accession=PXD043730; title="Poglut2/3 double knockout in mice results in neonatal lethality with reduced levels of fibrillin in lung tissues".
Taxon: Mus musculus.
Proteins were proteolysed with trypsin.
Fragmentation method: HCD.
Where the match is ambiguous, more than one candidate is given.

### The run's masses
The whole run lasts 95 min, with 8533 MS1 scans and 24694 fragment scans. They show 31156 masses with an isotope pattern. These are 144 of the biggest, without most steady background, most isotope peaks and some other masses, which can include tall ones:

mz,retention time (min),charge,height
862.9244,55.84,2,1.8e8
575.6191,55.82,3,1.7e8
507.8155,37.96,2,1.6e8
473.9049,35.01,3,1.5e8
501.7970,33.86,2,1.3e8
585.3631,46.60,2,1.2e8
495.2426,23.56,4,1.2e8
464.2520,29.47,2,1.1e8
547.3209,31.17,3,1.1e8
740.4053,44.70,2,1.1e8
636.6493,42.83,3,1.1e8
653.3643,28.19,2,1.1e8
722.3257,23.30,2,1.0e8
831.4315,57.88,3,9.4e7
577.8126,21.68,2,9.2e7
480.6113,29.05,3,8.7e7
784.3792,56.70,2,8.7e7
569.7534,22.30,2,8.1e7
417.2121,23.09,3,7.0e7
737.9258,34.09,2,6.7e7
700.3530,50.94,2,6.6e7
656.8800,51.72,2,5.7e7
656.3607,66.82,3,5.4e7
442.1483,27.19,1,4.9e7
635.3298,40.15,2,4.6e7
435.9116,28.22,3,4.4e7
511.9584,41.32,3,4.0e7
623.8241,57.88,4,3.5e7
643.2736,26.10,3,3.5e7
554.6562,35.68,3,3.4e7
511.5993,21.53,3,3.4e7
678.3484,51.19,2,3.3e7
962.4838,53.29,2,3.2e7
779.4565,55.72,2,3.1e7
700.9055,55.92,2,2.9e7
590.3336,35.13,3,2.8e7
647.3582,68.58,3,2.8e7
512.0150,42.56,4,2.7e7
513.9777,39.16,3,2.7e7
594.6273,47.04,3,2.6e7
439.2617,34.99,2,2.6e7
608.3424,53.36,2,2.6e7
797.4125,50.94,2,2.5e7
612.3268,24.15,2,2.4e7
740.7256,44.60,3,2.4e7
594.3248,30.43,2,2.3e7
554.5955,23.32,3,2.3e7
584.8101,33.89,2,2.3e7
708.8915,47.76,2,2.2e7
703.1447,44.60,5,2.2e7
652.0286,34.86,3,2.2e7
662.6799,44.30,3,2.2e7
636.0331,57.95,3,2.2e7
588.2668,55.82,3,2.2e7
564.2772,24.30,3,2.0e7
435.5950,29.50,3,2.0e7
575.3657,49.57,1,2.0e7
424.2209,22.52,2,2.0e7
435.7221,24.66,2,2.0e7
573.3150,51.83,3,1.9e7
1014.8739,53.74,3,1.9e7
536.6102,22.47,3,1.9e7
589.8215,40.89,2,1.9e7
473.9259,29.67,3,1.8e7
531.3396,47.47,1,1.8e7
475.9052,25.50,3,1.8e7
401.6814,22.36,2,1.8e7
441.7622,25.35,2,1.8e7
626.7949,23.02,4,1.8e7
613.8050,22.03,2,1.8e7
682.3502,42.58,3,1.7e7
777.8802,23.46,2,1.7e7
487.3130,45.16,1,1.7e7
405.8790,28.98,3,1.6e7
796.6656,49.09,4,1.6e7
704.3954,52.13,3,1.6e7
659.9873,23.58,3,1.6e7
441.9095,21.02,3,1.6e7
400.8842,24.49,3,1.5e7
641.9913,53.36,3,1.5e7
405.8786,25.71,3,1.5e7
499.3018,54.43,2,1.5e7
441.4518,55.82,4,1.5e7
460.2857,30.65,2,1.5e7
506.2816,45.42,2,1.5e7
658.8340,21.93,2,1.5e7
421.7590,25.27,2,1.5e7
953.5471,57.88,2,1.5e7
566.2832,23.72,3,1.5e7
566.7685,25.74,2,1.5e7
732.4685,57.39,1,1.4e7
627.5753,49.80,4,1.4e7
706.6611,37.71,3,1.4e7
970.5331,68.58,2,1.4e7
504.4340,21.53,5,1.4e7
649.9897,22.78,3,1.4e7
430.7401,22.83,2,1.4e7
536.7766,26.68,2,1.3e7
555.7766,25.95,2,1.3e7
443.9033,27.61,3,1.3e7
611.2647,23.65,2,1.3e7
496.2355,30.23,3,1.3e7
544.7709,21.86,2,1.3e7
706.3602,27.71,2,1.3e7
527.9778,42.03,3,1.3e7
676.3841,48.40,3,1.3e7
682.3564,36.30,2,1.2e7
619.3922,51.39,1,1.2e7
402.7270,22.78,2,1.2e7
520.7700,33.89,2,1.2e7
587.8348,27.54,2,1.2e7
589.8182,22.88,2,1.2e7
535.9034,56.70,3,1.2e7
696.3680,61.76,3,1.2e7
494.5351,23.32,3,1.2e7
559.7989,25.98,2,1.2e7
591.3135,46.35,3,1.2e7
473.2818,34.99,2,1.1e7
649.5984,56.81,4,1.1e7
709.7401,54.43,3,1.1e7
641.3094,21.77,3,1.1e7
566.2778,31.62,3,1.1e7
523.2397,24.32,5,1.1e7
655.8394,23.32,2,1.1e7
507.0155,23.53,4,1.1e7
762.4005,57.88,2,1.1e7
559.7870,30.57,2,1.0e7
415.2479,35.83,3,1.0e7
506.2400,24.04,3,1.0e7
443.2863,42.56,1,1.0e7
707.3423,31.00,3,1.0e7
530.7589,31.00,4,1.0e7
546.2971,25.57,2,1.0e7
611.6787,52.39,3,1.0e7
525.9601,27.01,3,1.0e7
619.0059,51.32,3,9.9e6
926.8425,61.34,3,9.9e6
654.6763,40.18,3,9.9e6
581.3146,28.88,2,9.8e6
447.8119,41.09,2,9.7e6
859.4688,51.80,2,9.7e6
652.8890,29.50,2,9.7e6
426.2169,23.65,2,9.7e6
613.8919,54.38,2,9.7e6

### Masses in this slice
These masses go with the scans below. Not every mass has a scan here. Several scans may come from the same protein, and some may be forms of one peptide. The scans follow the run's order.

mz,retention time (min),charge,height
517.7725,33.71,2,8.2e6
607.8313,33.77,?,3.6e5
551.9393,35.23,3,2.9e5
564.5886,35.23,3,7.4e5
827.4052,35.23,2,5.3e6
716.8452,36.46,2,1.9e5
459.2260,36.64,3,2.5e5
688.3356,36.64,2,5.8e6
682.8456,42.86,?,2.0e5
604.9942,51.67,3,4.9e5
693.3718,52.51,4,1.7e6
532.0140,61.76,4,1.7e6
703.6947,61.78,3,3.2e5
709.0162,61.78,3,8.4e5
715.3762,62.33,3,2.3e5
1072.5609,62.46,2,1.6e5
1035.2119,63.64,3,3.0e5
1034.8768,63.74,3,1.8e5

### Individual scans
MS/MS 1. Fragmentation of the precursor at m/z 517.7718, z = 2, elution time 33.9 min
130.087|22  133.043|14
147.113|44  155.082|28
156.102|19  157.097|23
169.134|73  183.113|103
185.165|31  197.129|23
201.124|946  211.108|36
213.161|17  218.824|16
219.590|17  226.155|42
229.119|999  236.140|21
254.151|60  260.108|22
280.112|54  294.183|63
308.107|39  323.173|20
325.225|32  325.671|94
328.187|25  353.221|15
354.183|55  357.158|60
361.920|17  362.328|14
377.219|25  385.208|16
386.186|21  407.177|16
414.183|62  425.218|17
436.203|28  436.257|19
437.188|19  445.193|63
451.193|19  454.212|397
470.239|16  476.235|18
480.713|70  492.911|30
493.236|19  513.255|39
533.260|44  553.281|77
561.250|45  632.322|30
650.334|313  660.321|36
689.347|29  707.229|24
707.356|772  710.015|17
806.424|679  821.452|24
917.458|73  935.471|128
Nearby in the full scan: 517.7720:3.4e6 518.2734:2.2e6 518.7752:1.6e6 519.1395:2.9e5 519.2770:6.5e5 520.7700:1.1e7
Fragment annotation:
ion	m/z
y1	147.113
y2	294.183
y3	454.212
y4	553.281
y5	650.334
y5++	325.671
y6	707.356
y6++	354.183
y7	806.424
y8	935.471
b2	229.119
b3	328.187
b4	385.208
y1-NH3	130.087
y3-H2O	436.203
y3-NH3	437.188
y8-H2O	917.458
b2-H2O	211.108
a2	201.124
int(GP)	155.082
int(VG)	157.097
int(PV-CO)	169.134
int(PV)	197.129
int(VGP)	254.151
int(VC(+57.02))	260.108
int(C(+57.02)F-CO)	280.112
int(C(+57.02)F)	308.107
int(VGPV)	353.221
int(PVC(+57.02))	357.158
int(VC(+57.02)F)	407.177
int(GPVC(+57.02))	414.183
immonium C(cam)	133.043
Candidates, best first:
1. VEVGPVC(+57.02)FK: 99%
Protein: Collagen alpha-2(I) chain (Col1a2, Q01149)

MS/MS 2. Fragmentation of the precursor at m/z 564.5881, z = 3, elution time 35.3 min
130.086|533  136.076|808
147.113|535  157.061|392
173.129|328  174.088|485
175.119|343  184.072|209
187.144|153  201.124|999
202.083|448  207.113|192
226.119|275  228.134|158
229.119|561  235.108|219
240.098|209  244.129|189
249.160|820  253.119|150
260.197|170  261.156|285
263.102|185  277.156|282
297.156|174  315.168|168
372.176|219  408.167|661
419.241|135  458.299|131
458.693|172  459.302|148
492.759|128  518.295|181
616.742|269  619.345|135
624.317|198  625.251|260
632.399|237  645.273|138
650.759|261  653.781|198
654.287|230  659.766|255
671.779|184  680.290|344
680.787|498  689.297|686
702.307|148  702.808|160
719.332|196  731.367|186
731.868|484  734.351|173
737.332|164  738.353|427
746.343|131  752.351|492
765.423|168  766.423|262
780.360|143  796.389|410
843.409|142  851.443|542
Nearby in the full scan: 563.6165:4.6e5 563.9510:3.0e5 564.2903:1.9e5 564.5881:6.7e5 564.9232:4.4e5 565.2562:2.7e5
Fragment annotation:
ion	m/z
y1	147.113
y2	261.156
y5	518.295
y6	619.345
y11++	653.781
y12++	689.297
b2	202.083
b3	315.168
y1-NH3	130.086
y2-NH3	244.129
y7-NH3	731.367
y11-NH3++	645.273
y12-H2O++	680.290
y12-NH3++	680.787
y13-NH3++	737.332
y14-H2O++	780.360
b2-H2O	184.072
b3-H2O	297.156
a2	174.088
immonium Y	136.076
y11++ iso1	654.287
Candidates, best first:
1. NSIAYLDEETGSLNK with a calcium ion in place of two protons (+37.947 Da) (unlocalised): 90%
Protein: Collagen alpha-2(I) chain (Col1a2, Q01149)

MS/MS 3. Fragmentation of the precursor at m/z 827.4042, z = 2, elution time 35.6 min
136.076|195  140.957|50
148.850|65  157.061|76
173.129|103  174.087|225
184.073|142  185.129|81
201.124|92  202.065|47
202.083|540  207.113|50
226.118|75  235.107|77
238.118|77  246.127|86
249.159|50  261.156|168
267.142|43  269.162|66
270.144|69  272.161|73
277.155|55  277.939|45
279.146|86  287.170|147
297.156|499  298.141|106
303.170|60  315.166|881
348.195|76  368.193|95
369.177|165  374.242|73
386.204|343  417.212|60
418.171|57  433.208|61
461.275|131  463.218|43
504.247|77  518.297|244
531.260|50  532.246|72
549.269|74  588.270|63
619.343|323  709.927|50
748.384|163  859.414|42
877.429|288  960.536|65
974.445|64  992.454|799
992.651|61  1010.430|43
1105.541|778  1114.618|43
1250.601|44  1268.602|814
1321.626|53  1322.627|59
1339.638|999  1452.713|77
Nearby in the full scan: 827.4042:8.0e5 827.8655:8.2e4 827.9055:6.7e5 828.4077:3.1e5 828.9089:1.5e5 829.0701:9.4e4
Against scan 2, the neutral mass is about 37.95 Da lighter. The peaks in common include that scan's b2, b3, y2, y5 and y6.
Fragment annotation:
ion	m/z
y2	261.156
y3	374.242
y4	461.275
y5	518.297
y6	619.343
y7	748.384
y8	877.429
y9	992.454
y10	1105.541
y11	1268.602
y12	1339.638
y13	1452.713
b2	202.083
b3	315.166
b4	386.204
b5	549.269
y8-H2O	859.414
y9-H2O	974.445
y11-H2O	1250.601
y12-H2O	1321.626
b2-H2O	184.073
b3-H2O	297.156
b3-NH3	298.141
b4-H2O	368.193
b4-NH3	369.177
b5-H2O	531.260
b5-NH3	532.246
a2	174.087
a3	287.170
int(SI-CO)	173.129
int(IA)	185.129
int(SI)	201.124
int(AY-CO)	207.113
int(AY)	235.107
int(YL-CO)	249.159
int(SIA)	272.161
int(YL)	277.155
int(IAY)	348.195
int(AYLD)	463.218
immonium Y	136.076
y12-H2O iso1	1322.627
Candidates, best first:
1. NSIAYLDEETGSLNK: 99%
Protein: Collagen alpha-2(I) chain (Col1a2, Q01149)

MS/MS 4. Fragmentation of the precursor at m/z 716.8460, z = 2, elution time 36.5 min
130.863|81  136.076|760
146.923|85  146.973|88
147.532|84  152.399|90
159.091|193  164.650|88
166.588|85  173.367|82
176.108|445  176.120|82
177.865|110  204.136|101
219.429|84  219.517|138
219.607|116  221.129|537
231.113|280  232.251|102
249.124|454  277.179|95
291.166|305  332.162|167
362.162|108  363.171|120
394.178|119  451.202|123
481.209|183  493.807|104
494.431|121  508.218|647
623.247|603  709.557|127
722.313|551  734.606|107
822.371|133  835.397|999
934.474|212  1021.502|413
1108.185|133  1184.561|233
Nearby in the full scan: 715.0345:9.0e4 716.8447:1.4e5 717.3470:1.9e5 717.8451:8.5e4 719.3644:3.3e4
Fragment annotation: none made
Candidates, best first: none found

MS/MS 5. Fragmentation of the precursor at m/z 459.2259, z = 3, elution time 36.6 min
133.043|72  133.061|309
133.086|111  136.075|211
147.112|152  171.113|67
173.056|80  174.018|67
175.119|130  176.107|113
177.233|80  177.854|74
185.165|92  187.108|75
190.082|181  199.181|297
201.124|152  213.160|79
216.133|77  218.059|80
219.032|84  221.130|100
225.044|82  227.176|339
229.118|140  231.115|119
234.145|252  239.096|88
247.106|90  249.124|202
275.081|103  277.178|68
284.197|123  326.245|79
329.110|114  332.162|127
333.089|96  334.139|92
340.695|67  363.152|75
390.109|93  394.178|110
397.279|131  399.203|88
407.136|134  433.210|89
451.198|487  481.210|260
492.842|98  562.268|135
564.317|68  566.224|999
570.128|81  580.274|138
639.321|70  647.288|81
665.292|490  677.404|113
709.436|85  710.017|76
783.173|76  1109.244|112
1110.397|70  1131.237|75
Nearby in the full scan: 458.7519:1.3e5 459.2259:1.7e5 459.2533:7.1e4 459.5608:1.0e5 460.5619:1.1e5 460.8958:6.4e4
Fragment annotation:
ion	m/z
y1	147.112
y2	234.145
y3	394.178
y4	451.198
y5	566.224
y6	665.292
b2	249.124
y2-H2O	216.133
y6-H2O	647.288
b2-H2O	231.115
b4-H2O	481.210
b5-H2O	580.274
a2	221.130
int(DG)	173.056
int(VL-CO)	185.165
int(SV)	187.108
int(VL)	213.160
int(GC(+57.02))	218.059
int(DGC(+57.02))	333.089
immonium C(cam)	133.043
immonium Y	136.075
Candidates, best first:
1. FTYSVLVDGC(+57.02)SK: 99%
Protein: Collagen alpha-2(I) chain (Col1a2, Q01149)

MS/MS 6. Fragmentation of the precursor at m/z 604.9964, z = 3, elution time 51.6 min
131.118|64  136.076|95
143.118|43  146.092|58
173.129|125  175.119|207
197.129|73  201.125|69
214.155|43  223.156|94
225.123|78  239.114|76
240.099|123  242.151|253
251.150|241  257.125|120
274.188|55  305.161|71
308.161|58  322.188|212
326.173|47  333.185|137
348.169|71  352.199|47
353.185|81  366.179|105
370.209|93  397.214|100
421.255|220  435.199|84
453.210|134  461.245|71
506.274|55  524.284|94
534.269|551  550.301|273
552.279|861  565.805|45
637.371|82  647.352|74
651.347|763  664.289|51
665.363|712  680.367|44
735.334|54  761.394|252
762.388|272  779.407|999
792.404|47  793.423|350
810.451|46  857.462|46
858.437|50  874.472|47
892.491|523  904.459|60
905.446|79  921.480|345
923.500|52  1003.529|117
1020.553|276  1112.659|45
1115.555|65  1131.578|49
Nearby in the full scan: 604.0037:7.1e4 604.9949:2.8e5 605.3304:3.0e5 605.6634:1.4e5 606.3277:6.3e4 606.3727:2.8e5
Fragment annotation:
ion	m/z
y1	175.119
y2	322.188
y3	421.255
y4	550.301
y5	651.347
y5++	326.173
y6	779.407
y7	892.491
y8	1020.553
b2	251.150
b3	366.179
b4	453.210
b5	552.279
b6	665.363
b6++	333.185
b7	793.423
b7++	397.214
b8	921.480
b8++	461.245
y2-NH3	305.161
y6-H2O	761.394
y7-H2O	874.472
y8-NH3	1003.529
y9-NH3	1131.578
y9-H2O++	565.805
b3-H2O	348.169
b4-H2O	435.199
b5-H2O	534.269
b6-H2O	647.352
b8-NH3	904.459
a2	223.156
a5	524.284
a6	637.371
int(LQ-CO)	214.155
int(LQ)	242.151
int(QQ)	257.125
int(LQQ)	370.209
Candidates, best first:
1. HLDSVLQQLQTEVFR: 99%
Protein: Insulin-like growth factor-binding protein 6 (Igfbp6, P47880)

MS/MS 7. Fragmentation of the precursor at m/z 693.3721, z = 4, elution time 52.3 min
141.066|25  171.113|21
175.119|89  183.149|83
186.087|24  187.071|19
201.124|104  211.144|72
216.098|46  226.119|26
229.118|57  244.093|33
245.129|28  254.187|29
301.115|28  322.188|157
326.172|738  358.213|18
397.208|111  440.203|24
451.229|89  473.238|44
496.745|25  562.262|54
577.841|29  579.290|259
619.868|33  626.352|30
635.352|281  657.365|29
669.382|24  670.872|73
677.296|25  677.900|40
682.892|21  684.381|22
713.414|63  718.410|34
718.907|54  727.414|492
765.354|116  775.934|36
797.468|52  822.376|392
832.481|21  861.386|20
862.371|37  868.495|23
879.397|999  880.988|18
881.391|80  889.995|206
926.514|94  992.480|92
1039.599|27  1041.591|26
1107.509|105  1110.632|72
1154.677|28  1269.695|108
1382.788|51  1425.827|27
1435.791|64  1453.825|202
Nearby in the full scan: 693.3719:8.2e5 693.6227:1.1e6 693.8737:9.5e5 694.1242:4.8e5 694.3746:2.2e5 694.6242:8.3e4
Fragment annotation:
ion	m/z
y1	175.119
y2	322.188
y3	451.229
y3++	226.119
y4	579.290
y6	765.354
y7	822.376
y8	879.397
y8++	440.203
y9	992.480
y9++	496.745
y10	1107.509
b2	216.098
b6	684.381
b7	797.468
b9	1041.591
b10	1154.677
b10++	577.841
b11	1269.695
b11++	635.352
b12	1382.788
b13	1453.825
b13++	727.414
b14++	775.934
b15++	832.481
b16++	889.995
b19+++	669.382
y4-NH3	562.262
y5-NH3	677.296
y8-H2O	861.386
y8-NH3	862.371
b11-H2O++	626.352
b12-H2O++	682.892
b13-H2O++	718.410
b13-NH3++	718.907
b16-H2O++	880.988
a13	1425.827
int(IG)	171.113
int(LP-CO)	183.149
int(GGA)	186.087
int(AD)	187.071
int(LD-CO)	201.124
int(LP)	211.144
int(LD)	229.118
int(DQ)	244.093
int(PF)	245.129
int(GGAD)	301.115
int(PLD)	326.172
int(LPF)	358.213
int(DIAP)	397.208
int(PFLD)	473.238
int(PFLDIA)	657.365
Candidates, best first:
1. TNKPSRLPFLDIAPLDIGGADQEFR: 99%
Protein: Collagen alpha-2(I) chain (Col1a2, Q01149)

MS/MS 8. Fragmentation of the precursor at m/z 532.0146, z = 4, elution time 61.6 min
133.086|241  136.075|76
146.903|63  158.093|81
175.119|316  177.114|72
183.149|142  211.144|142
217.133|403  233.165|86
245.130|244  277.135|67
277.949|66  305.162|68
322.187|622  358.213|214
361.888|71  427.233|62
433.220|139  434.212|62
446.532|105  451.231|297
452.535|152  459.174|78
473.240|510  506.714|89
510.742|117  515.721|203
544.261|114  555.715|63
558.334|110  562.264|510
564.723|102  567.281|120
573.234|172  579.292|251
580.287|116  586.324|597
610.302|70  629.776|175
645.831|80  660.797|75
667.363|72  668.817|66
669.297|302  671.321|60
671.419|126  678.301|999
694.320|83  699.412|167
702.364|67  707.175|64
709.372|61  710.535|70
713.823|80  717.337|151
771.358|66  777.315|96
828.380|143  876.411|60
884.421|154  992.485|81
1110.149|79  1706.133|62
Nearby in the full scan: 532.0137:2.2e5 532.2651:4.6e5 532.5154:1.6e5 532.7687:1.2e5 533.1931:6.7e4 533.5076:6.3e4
Compared with scan 7, the neutral mass is about 645.43 Da lighter. Shared peaks include scan 7's y1, y2, y3, y4 and y9.
Fragment annotation:
ion	m/z
y1	175.119
y2	322.187
y3	451.231
y4	579.292
y5	694.320
y9	992.485
y10++	573.234
y11++	629.776
y12++	678.301
y13++	713.823
y16++	884.421
b2	211.144
b3	358.213
b5	586.324
b6	699.412
y1-NH3	158.093
y2-NH3	305.162
y3-H2O	433.220
y3-NH3	434.212
y4-NH3	562.264
y10-NH3++	564.723
y12-H2O++	669.297
a2	183.149
a5	558.334
a6	671.419
int(PF-CO)	217.133
int(PF)	245.130
int(PFLD)	473.240
Candidates, best first:
1. LPFLDIAPLDIGGADQEFR plus a calcium ion in place of two protons (+37.947 Da), site not determined: 90%
Protein: Collagen alpha-2(I) chain (Col1a2, Q01149)

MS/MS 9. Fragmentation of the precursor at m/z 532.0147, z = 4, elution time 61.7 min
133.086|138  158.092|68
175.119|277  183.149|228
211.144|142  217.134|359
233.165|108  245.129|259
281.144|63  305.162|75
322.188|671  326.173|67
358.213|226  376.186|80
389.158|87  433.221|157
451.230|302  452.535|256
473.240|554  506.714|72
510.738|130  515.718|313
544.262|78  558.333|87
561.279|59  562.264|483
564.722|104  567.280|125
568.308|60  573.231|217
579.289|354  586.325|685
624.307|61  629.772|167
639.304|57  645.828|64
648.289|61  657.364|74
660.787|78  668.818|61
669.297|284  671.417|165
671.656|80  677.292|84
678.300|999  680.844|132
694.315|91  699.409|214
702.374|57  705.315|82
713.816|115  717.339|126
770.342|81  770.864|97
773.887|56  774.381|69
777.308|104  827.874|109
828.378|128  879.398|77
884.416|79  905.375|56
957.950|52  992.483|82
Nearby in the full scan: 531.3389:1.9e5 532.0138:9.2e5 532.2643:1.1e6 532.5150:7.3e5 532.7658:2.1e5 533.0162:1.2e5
The same precursor as scan 8 and at about the same time. The peaks in common include scan 8's y4, y5, y9, y10++, y11++, y12++, y13++ and y16++.
Fragment annotation:
ion	m/z
y1	175.119
y2	322.188
y3	451.230
y4	579.289
y5	694.315
y8	879.398
y9	992.483
y10++	573.231
y11++	629.772
y12++	678.300
y13++	713.816
y15++	827.874
y16++	884.416
y17++	957.950
b2	211.144
b3	358.213
b5	586.325
b6	699.409
y1-NH3	158.092
y2-NH3	305.162
y3-H2O	433.221
y4-H2O	561.279
y4-NH3	562.264
y4-H2O++	281.144
y5-NH3	677.292
y10-NH3++	564.722
y12-H2O++	669.297
b5-H2O	568.308
a2	183.149
a5	558.333
a6	671.417
int(PF-CO)	217.134
int(PF)	245.129
int(FLD)	376.186
int(PFLD)	473.240
int(PFLDIA)	657.364
y15++ iso1	828.378
Candidates, best first:
1. LPFLDIAPLDIGGADQEFR + a calcium ion in place of two protons (+37.947 Da) (site open): 90%
Protein: Collagen alpha-2(I) chain (Col1a2, Q01149)

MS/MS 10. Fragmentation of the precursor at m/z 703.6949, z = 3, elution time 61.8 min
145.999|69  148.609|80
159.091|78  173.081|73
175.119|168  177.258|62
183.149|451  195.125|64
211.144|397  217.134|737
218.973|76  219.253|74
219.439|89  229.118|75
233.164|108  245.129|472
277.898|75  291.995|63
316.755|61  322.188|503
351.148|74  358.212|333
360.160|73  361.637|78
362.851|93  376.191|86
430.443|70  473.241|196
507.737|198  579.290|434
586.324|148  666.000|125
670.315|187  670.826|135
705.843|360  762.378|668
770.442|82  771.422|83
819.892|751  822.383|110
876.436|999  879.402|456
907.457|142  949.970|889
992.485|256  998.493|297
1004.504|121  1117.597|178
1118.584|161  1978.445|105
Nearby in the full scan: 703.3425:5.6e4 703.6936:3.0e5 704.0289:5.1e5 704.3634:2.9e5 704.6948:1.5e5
Against scan 8, this peptide measures about 15.97 Da lighter. Recurring here: that scan's b2, b3, b5, y1, y2, y4 and y9. Moved by the same mass, divided by the ion's charge: that scan's y12++ to 670.315, y13++ to 705.843, y16++ to 876.436.
Fragment annotation:
ion	m/z
y1	175.119
y2	322.188
y4	579.290
y7	822.383
y8	879.402
y9	992.485
y12++	670.315
y13++	705.843
y14++	762.378
y15++	819.892
y16++	876.436
y17++	949.970
y18++	998.493
y18+++	666.000
b2	211.144
b3	358.212
b5	586.324
b7	770.442
b10	1117.597
a2	183.149
int(PF-CO)	217.134
int(LD)	229.118
int(PF)	245.129
int(FLD)	376.191
int(PFLD)	473.241
Candidates, best first:
1. LPFLDIAPLDIGGADQEFR, carrying a sodium ion in place of a proton (+21.982 Da) at an undetermined site: 90%
Protein: Collagen alpha-2(I) chain (Col1a2, Q01149)

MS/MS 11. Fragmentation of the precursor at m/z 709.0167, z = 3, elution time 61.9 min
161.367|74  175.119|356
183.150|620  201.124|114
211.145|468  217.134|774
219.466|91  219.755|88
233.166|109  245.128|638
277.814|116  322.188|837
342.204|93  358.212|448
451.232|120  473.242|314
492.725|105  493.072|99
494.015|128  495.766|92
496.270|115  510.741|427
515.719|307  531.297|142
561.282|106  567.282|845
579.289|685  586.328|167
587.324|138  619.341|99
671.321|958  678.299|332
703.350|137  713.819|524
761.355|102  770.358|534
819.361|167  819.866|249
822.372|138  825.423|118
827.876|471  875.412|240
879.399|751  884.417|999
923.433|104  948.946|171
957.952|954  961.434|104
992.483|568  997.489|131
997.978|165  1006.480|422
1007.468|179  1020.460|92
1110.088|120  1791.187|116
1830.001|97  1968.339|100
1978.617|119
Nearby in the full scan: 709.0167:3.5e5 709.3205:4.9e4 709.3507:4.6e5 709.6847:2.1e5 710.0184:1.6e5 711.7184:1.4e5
Same neutral mass as scan 8, in a different charge state and at about the same time. The peaks in common include that scan's y1, y2, y3, y4, y9, y12++, y13++ and y16++.
Fragment annotation:
ion	m/z
y1	175.119
y2	322.188
y3	451.232
y4	579.289
y7	822.372
y8	879.399
y9	992.483
y12++	678.299
y13++	713.819
y14++	770.358
y15++	827.876
y16++	884.417
y17++	957.952
y18++	1006.480
y18+++	671.321
b2	211.145
b3	358.212
b5	586.328
y4-H2O	561.282
y14-H2O++	761.355
y15-NH3++	819.361
y16-H2O++	875.412
y17-H2O++	948.946
a2	183.150
int(PF-CO)	217.134
int(PF)	245.128
int(LDI)	342.204
int(PFLD)	473.242
y15-NH3++ iso1	819.866
Candidates, best first:
1. LPFLDIAPLDIGGADQEFR and a calcium ion in place of two protons (+37.947 Da), position not fixed by the fragments: 90%
Protein: Collagen alpha-2(I) chain (Col1a2, Q01149)

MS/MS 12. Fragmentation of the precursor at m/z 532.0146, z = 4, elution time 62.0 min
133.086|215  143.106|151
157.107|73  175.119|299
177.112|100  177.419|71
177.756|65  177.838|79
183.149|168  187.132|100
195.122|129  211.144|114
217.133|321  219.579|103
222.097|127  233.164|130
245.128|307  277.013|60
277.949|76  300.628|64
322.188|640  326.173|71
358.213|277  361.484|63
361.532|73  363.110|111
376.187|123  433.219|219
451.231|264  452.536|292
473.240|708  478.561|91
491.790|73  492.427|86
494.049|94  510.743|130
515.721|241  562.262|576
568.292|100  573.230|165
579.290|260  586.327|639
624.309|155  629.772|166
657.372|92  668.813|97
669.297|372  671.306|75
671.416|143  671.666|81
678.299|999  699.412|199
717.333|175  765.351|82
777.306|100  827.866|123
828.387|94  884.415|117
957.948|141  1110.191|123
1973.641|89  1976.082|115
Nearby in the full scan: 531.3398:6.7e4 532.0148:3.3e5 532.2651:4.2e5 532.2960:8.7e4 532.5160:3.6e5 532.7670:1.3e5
Same precursor as scan 8 and at about the same time. A modification may sit on another residue here, which would move the fragments between the two sites. Recurring here: that scan's y1, y2, y3, y4, y10++, y11++, y12++ and y16++.
Fragment annotation:
ion	m/z
y1	175.119
y2	322.188
y3	451.231
y4	579.290
y9++	515.721
y10++	573.230
y11++	629.772
y12++	678.299
y15++	827.866
y16++	884.415
y17++	957.948
b2	211.144
b3	358.213
b5	586.327
b6	699.412
y1-H2O	157.107
y3-H2O	433.219
y4-NH3	562.262
y12-H2O++	669.297
a2	183.149
a6	671.416
int(PF-CO)	217.133
int(PF)	245.128
int(PLD)	326.173
int(FLD)	376.187
int(PFLD)	473.240
Candidates, best first:
1. LPFLDIAPLDIGGADQEFR with a calcium ion in place of two protons (+37.947 Da) (unlocalised): 90%
Protein: Collagen alpha-2(I) chain (Col1a2, Q01149)

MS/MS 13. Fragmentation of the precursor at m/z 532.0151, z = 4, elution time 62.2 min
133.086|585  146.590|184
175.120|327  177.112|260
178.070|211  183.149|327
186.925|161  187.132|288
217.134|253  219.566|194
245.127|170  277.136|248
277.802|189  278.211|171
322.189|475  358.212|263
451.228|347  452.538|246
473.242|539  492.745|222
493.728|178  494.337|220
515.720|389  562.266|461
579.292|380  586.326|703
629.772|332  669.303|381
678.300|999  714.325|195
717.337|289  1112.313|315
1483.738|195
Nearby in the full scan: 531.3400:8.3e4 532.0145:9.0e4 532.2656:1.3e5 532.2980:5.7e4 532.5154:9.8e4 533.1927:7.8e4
Same precursor as scan 9 and at about the same time. A modification may sit on another residue here, which would move the fragments between the two sites. Shared peaks include that scan's b3, b5, y1, y2, y3, y4, y11++ and y12++.
Fragment annotation:
ion	m/z
y1	175.120
y2	322.189
y3	451.228
y4	579.292
y9++	515.720
y11++	629.772
y12++	678.300
b3	358.212
b5	586.326
y4-NH3	562.266
y12-H2O++	669.303
a2	183.149
int(PF-CO)	217.134
int(PF)	245.127
int(PFLD)	473.242
Candidates, best first:
1. LPFLDIAPLDIGGADQEFR plus a calcium ion in place of two protons (+37.947 Da), site not determined: 90%
Protein: Collagen alpha-2(I) chain (Col1a2, Q01149)

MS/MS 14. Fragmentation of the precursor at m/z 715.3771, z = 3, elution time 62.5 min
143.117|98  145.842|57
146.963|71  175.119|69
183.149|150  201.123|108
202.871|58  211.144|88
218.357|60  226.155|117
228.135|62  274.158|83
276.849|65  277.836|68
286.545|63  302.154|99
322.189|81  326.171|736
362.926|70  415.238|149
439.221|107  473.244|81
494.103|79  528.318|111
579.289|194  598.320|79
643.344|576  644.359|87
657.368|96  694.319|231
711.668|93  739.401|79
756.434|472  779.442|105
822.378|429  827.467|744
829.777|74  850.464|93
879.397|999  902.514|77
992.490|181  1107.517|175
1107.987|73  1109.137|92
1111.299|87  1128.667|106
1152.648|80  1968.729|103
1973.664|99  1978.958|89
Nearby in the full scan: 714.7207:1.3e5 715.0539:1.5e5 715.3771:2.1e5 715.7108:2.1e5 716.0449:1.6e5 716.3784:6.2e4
Compared with scan 13, this peptide measures about 19.08 Da heavier. Recurring here: that scan's y1, y2 and y4.
Fragment annotation:
ion	m/z
y1	175.119
y2	322.189
y4	579.289
y5	694.319
y7	822.378
y8	879.397
y9	992.490
y10	1107.517
b3	415.238
b4	528.318
b5	643.344
b6	756.434
b7	827.467
b10	1152.648
a1	143.117
int(PL-CO)	183.149
int(PL)	211.144
int(IGG)	228.135
int(PLD)	326.171
int(PFLD)	473.244
int(PFLDIA)	657.368
Candidates, best first:
1. (+57.02)-LPFLDIAPLDIGGADQEFR: 70%
2. other: 30%
Protein: Collagen alpha-2(I) chain (Col1a2, Q01149), if the peptide is right

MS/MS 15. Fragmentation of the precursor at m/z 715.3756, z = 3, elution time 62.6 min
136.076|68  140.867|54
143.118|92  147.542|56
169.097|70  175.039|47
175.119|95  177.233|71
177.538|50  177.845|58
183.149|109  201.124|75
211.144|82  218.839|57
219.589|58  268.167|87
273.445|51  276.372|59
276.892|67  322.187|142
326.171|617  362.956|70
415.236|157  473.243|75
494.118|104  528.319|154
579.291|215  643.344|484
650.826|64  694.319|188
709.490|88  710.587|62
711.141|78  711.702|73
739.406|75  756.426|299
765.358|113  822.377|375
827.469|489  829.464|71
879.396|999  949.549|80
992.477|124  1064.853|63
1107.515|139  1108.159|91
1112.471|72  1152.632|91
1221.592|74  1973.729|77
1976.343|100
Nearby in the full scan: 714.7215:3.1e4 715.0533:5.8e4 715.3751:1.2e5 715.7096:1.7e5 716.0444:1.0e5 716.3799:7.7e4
Compared with scan 13, this peptide measures about 19.07 Da heavier. The peaks in common include that scan's y1, y2 and y4.
Fragment annotation:
ion	m/z
y1	175.119
y2	322.187
y4	579.291
y5	694.319
y6	765.358
y7	822.377
y8	879.396
y9	992.477
y10	1107.515
b2	268.167
b3	415.236
b4	528.319
b5	643.344
b6	756.426
b7	827.469
b10	1152.632
a1	143.118
int(AP)	169.097
int(PL-CO)	183.149
int(PL)	211.144
int(PLD)	326.171
int(PFLD)	473.243
Candidates, best first:
1. (+57.02)-LPFLDIAPLDIGGADQEFR: 70%
2. other: 30%
Protein: Collagen alpha-2(I) chain (Col1a2, Q01149), if the peptide is right

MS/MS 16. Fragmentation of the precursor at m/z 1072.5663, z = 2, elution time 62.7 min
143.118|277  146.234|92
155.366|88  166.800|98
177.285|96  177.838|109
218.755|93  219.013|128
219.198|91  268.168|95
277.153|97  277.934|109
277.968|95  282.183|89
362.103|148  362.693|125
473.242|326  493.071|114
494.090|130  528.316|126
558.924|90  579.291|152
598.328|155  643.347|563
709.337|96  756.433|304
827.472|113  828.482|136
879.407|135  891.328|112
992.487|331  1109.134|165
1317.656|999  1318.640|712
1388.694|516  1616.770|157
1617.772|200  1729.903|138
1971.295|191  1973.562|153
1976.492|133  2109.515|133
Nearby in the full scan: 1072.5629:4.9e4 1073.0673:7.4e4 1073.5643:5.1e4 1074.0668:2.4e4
Fragment annotation:
ion	m/z
y4	579.291
y8	879.407
y9	992.487
y12	1317.656
y13	1388.694
y16	1729.903
b2	268.168
b4	528.316
b5	643.347
b6	756.433
b7	827.472
a1	143.118
int(IAP)	282.183
int(PFLD)	473.242
Candidates, best first:
1. (+57.02)-LPFLDIAPLDIGGADQEFR: 40%
2. other: 60%
Protein: Collagen alpha-2(I) chain (Col1a2, Q01149), if the peptide is right

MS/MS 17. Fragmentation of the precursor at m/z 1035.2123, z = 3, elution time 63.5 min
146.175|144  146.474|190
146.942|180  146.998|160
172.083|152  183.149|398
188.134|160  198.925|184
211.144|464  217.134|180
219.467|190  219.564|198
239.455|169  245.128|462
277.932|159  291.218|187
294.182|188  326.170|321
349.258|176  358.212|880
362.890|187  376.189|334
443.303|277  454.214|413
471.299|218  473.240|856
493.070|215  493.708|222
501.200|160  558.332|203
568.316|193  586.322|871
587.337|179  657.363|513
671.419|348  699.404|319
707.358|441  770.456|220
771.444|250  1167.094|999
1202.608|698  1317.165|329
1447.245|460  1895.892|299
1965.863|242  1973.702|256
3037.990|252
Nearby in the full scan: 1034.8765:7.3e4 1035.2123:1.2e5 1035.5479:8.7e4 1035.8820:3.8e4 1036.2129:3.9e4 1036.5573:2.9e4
Fragment annotation:
ion	m/z
y2	294.182
y3	454.214
y6	707.358
y21++	1167.094
y22++	1202.608
b2	211.144
b3	358.212
b4	471.299
b5	586.322
b6	699.404
b7	770.456
b5-H2O	568.316
a2	183.149
a4	443.303
a5	558.332
a6	671.419
int(PF-CO)	217.134
int(PF)	245.128
int(PLD)	326.170
int(FLD)	376.189
int(PFLD)	473.240
int(PFLDIA)	657.363
Candidates, best first:
1. LPFLDIAPLDIGGADQEFRVEVGPVC(+57.02)FK via the M+1 peak: 90%
Protein: Collagen alpha-2(I) chain (Col1a2, Q01149)

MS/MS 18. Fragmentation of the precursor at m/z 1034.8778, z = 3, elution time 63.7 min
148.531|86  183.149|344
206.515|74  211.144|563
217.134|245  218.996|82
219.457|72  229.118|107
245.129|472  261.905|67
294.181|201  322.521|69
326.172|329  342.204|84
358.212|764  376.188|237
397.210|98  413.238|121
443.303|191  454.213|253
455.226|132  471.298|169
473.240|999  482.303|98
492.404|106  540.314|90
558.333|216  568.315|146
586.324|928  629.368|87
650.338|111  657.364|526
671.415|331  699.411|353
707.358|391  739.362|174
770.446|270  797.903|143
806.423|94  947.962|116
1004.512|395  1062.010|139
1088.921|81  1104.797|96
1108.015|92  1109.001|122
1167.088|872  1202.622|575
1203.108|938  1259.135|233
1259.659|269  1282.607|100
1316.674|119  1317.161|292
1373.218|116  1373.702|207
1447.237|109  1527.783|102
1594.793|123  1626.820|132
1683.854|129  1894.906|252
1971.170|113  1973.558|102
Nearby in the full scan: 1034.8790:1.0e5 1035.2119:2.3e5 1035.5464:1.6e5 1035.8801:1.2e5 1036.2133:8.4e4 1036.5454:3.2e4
Compared with scan 1, the neutral mass is about 2068.08 Da heavier. The peaks in common include scan 1's y2, y3, y5, y6 and y7.
Fragment annotation:
ion	m/z
y2	294.181
y3	454.213
y5	650.338
y6	707.358
y7	806.423
y13	1594.793
y13++	797.903
y17	1894.906
y17++	947.962
y18++	1004.512
y19++	1062.010
y21++	1167.088
y22++	1202.622
y23++	1259.135
y24++	1316.674
y25++	1373.218
b2	211.144
b3	358.212
b4	471.298
b5	586.324
b6	699.411
b7	770.446
b5-H2O	568.315
a2	183.149
a4	443.303
a5	558.333
a6	671.415
int(PF-CO)	217.134
int(LD)	229.118
int(PF)	245.129
int(PLD)	326.172
int(LDI)	342.204
int(FLD)	376.188
int(DIAP)	397.210
int(LDIA)	413.238
int(PFLD)	473.240
int(PFLDIA)	657.364
Candidates, best first:
1. LPFLDIAPLDIGGADQEFRVEVGPVC(+57.02)FK: 99%
Protein: Collagen alpha-2(I) chain (Col1a2, Q01149)

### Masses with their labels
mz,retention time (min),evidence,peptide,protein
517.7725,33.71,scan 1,VEVGPVC(+57.02)FK,Col1a2
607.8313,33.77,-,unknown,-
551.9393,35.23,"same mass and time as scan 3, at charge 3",NSIAYLDEETGSLNK,Col1a2
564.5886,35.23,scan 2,"NSIAYLDEETGSLNK, carrying a calcium ion in place of two protons (+37.947 Da) at an undetermined site",Col1a2
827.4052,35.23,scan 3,NSIAYLDEETGSLNK,Col1a2
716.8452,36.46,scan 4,unknown,-
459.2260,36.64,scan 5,FTYSVLVDGC(+57.02)SK,Col1a2
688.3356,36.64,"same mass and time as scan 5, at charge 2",FTYSVLVDGC(+57.02)SK,Col1a2
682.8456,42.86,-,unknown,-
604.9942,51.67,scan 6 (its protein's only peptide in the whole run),HLDSVLQQLQTEVFR,Igfbp6 (rests on one peptide)
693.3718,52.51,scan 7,TNKPSRLPFLDIAPLDIGGADQEFR,Col1a2
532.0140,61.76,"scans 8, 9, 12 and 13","LPFLDIAPLDIGGADQEFR, carrying a calcium ion in place of two protons (+37.947 Da) at an undetermined site",Col1a2
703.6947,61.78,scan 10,"LPFLDIAPLDIGGADQEFR and a sodium ion in place of a proton (+21.982 Da), position not fixed by the fragments",Col1a2
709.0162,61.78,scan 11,"LPFLDIAPLDIGGADQEFR and a calcium ion in place of two protons (+37.947 Da), position not fixed by the fragments",Col1a2
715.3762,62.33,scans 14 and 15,(+57.02)-LPFLDIAPLDIGGADQEFR (uncertain),"Col1a2, if the peptide is right"
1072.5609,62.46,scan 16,(+57.02)-LPFLDIAPLDIGGADQEFR (only a guess),"Col1a2, if the peptide is right"
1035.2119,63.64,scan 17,LPFLDIAPLDIGGADQEFRVEVGPVC(+57.02)FK via the M+1 peak,Col1a2
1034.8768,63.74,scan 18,LPFLDIAPLDIGGADQEFRVEVGPVC(+57.02)FK,Col1a2

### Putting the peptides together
- Scans 1, 2, 3, 5, 7, 8, 9, 10, 11, 12, 13, 17 and 18: 6 peptides of Collagen alpha-2(I) chain (Col1a2, Q01149). These scans cover residues 1280-1294, 1314-1325 and 1339-1372 of its 1372 residues. Scans 14, 15 and 16 may belong here too.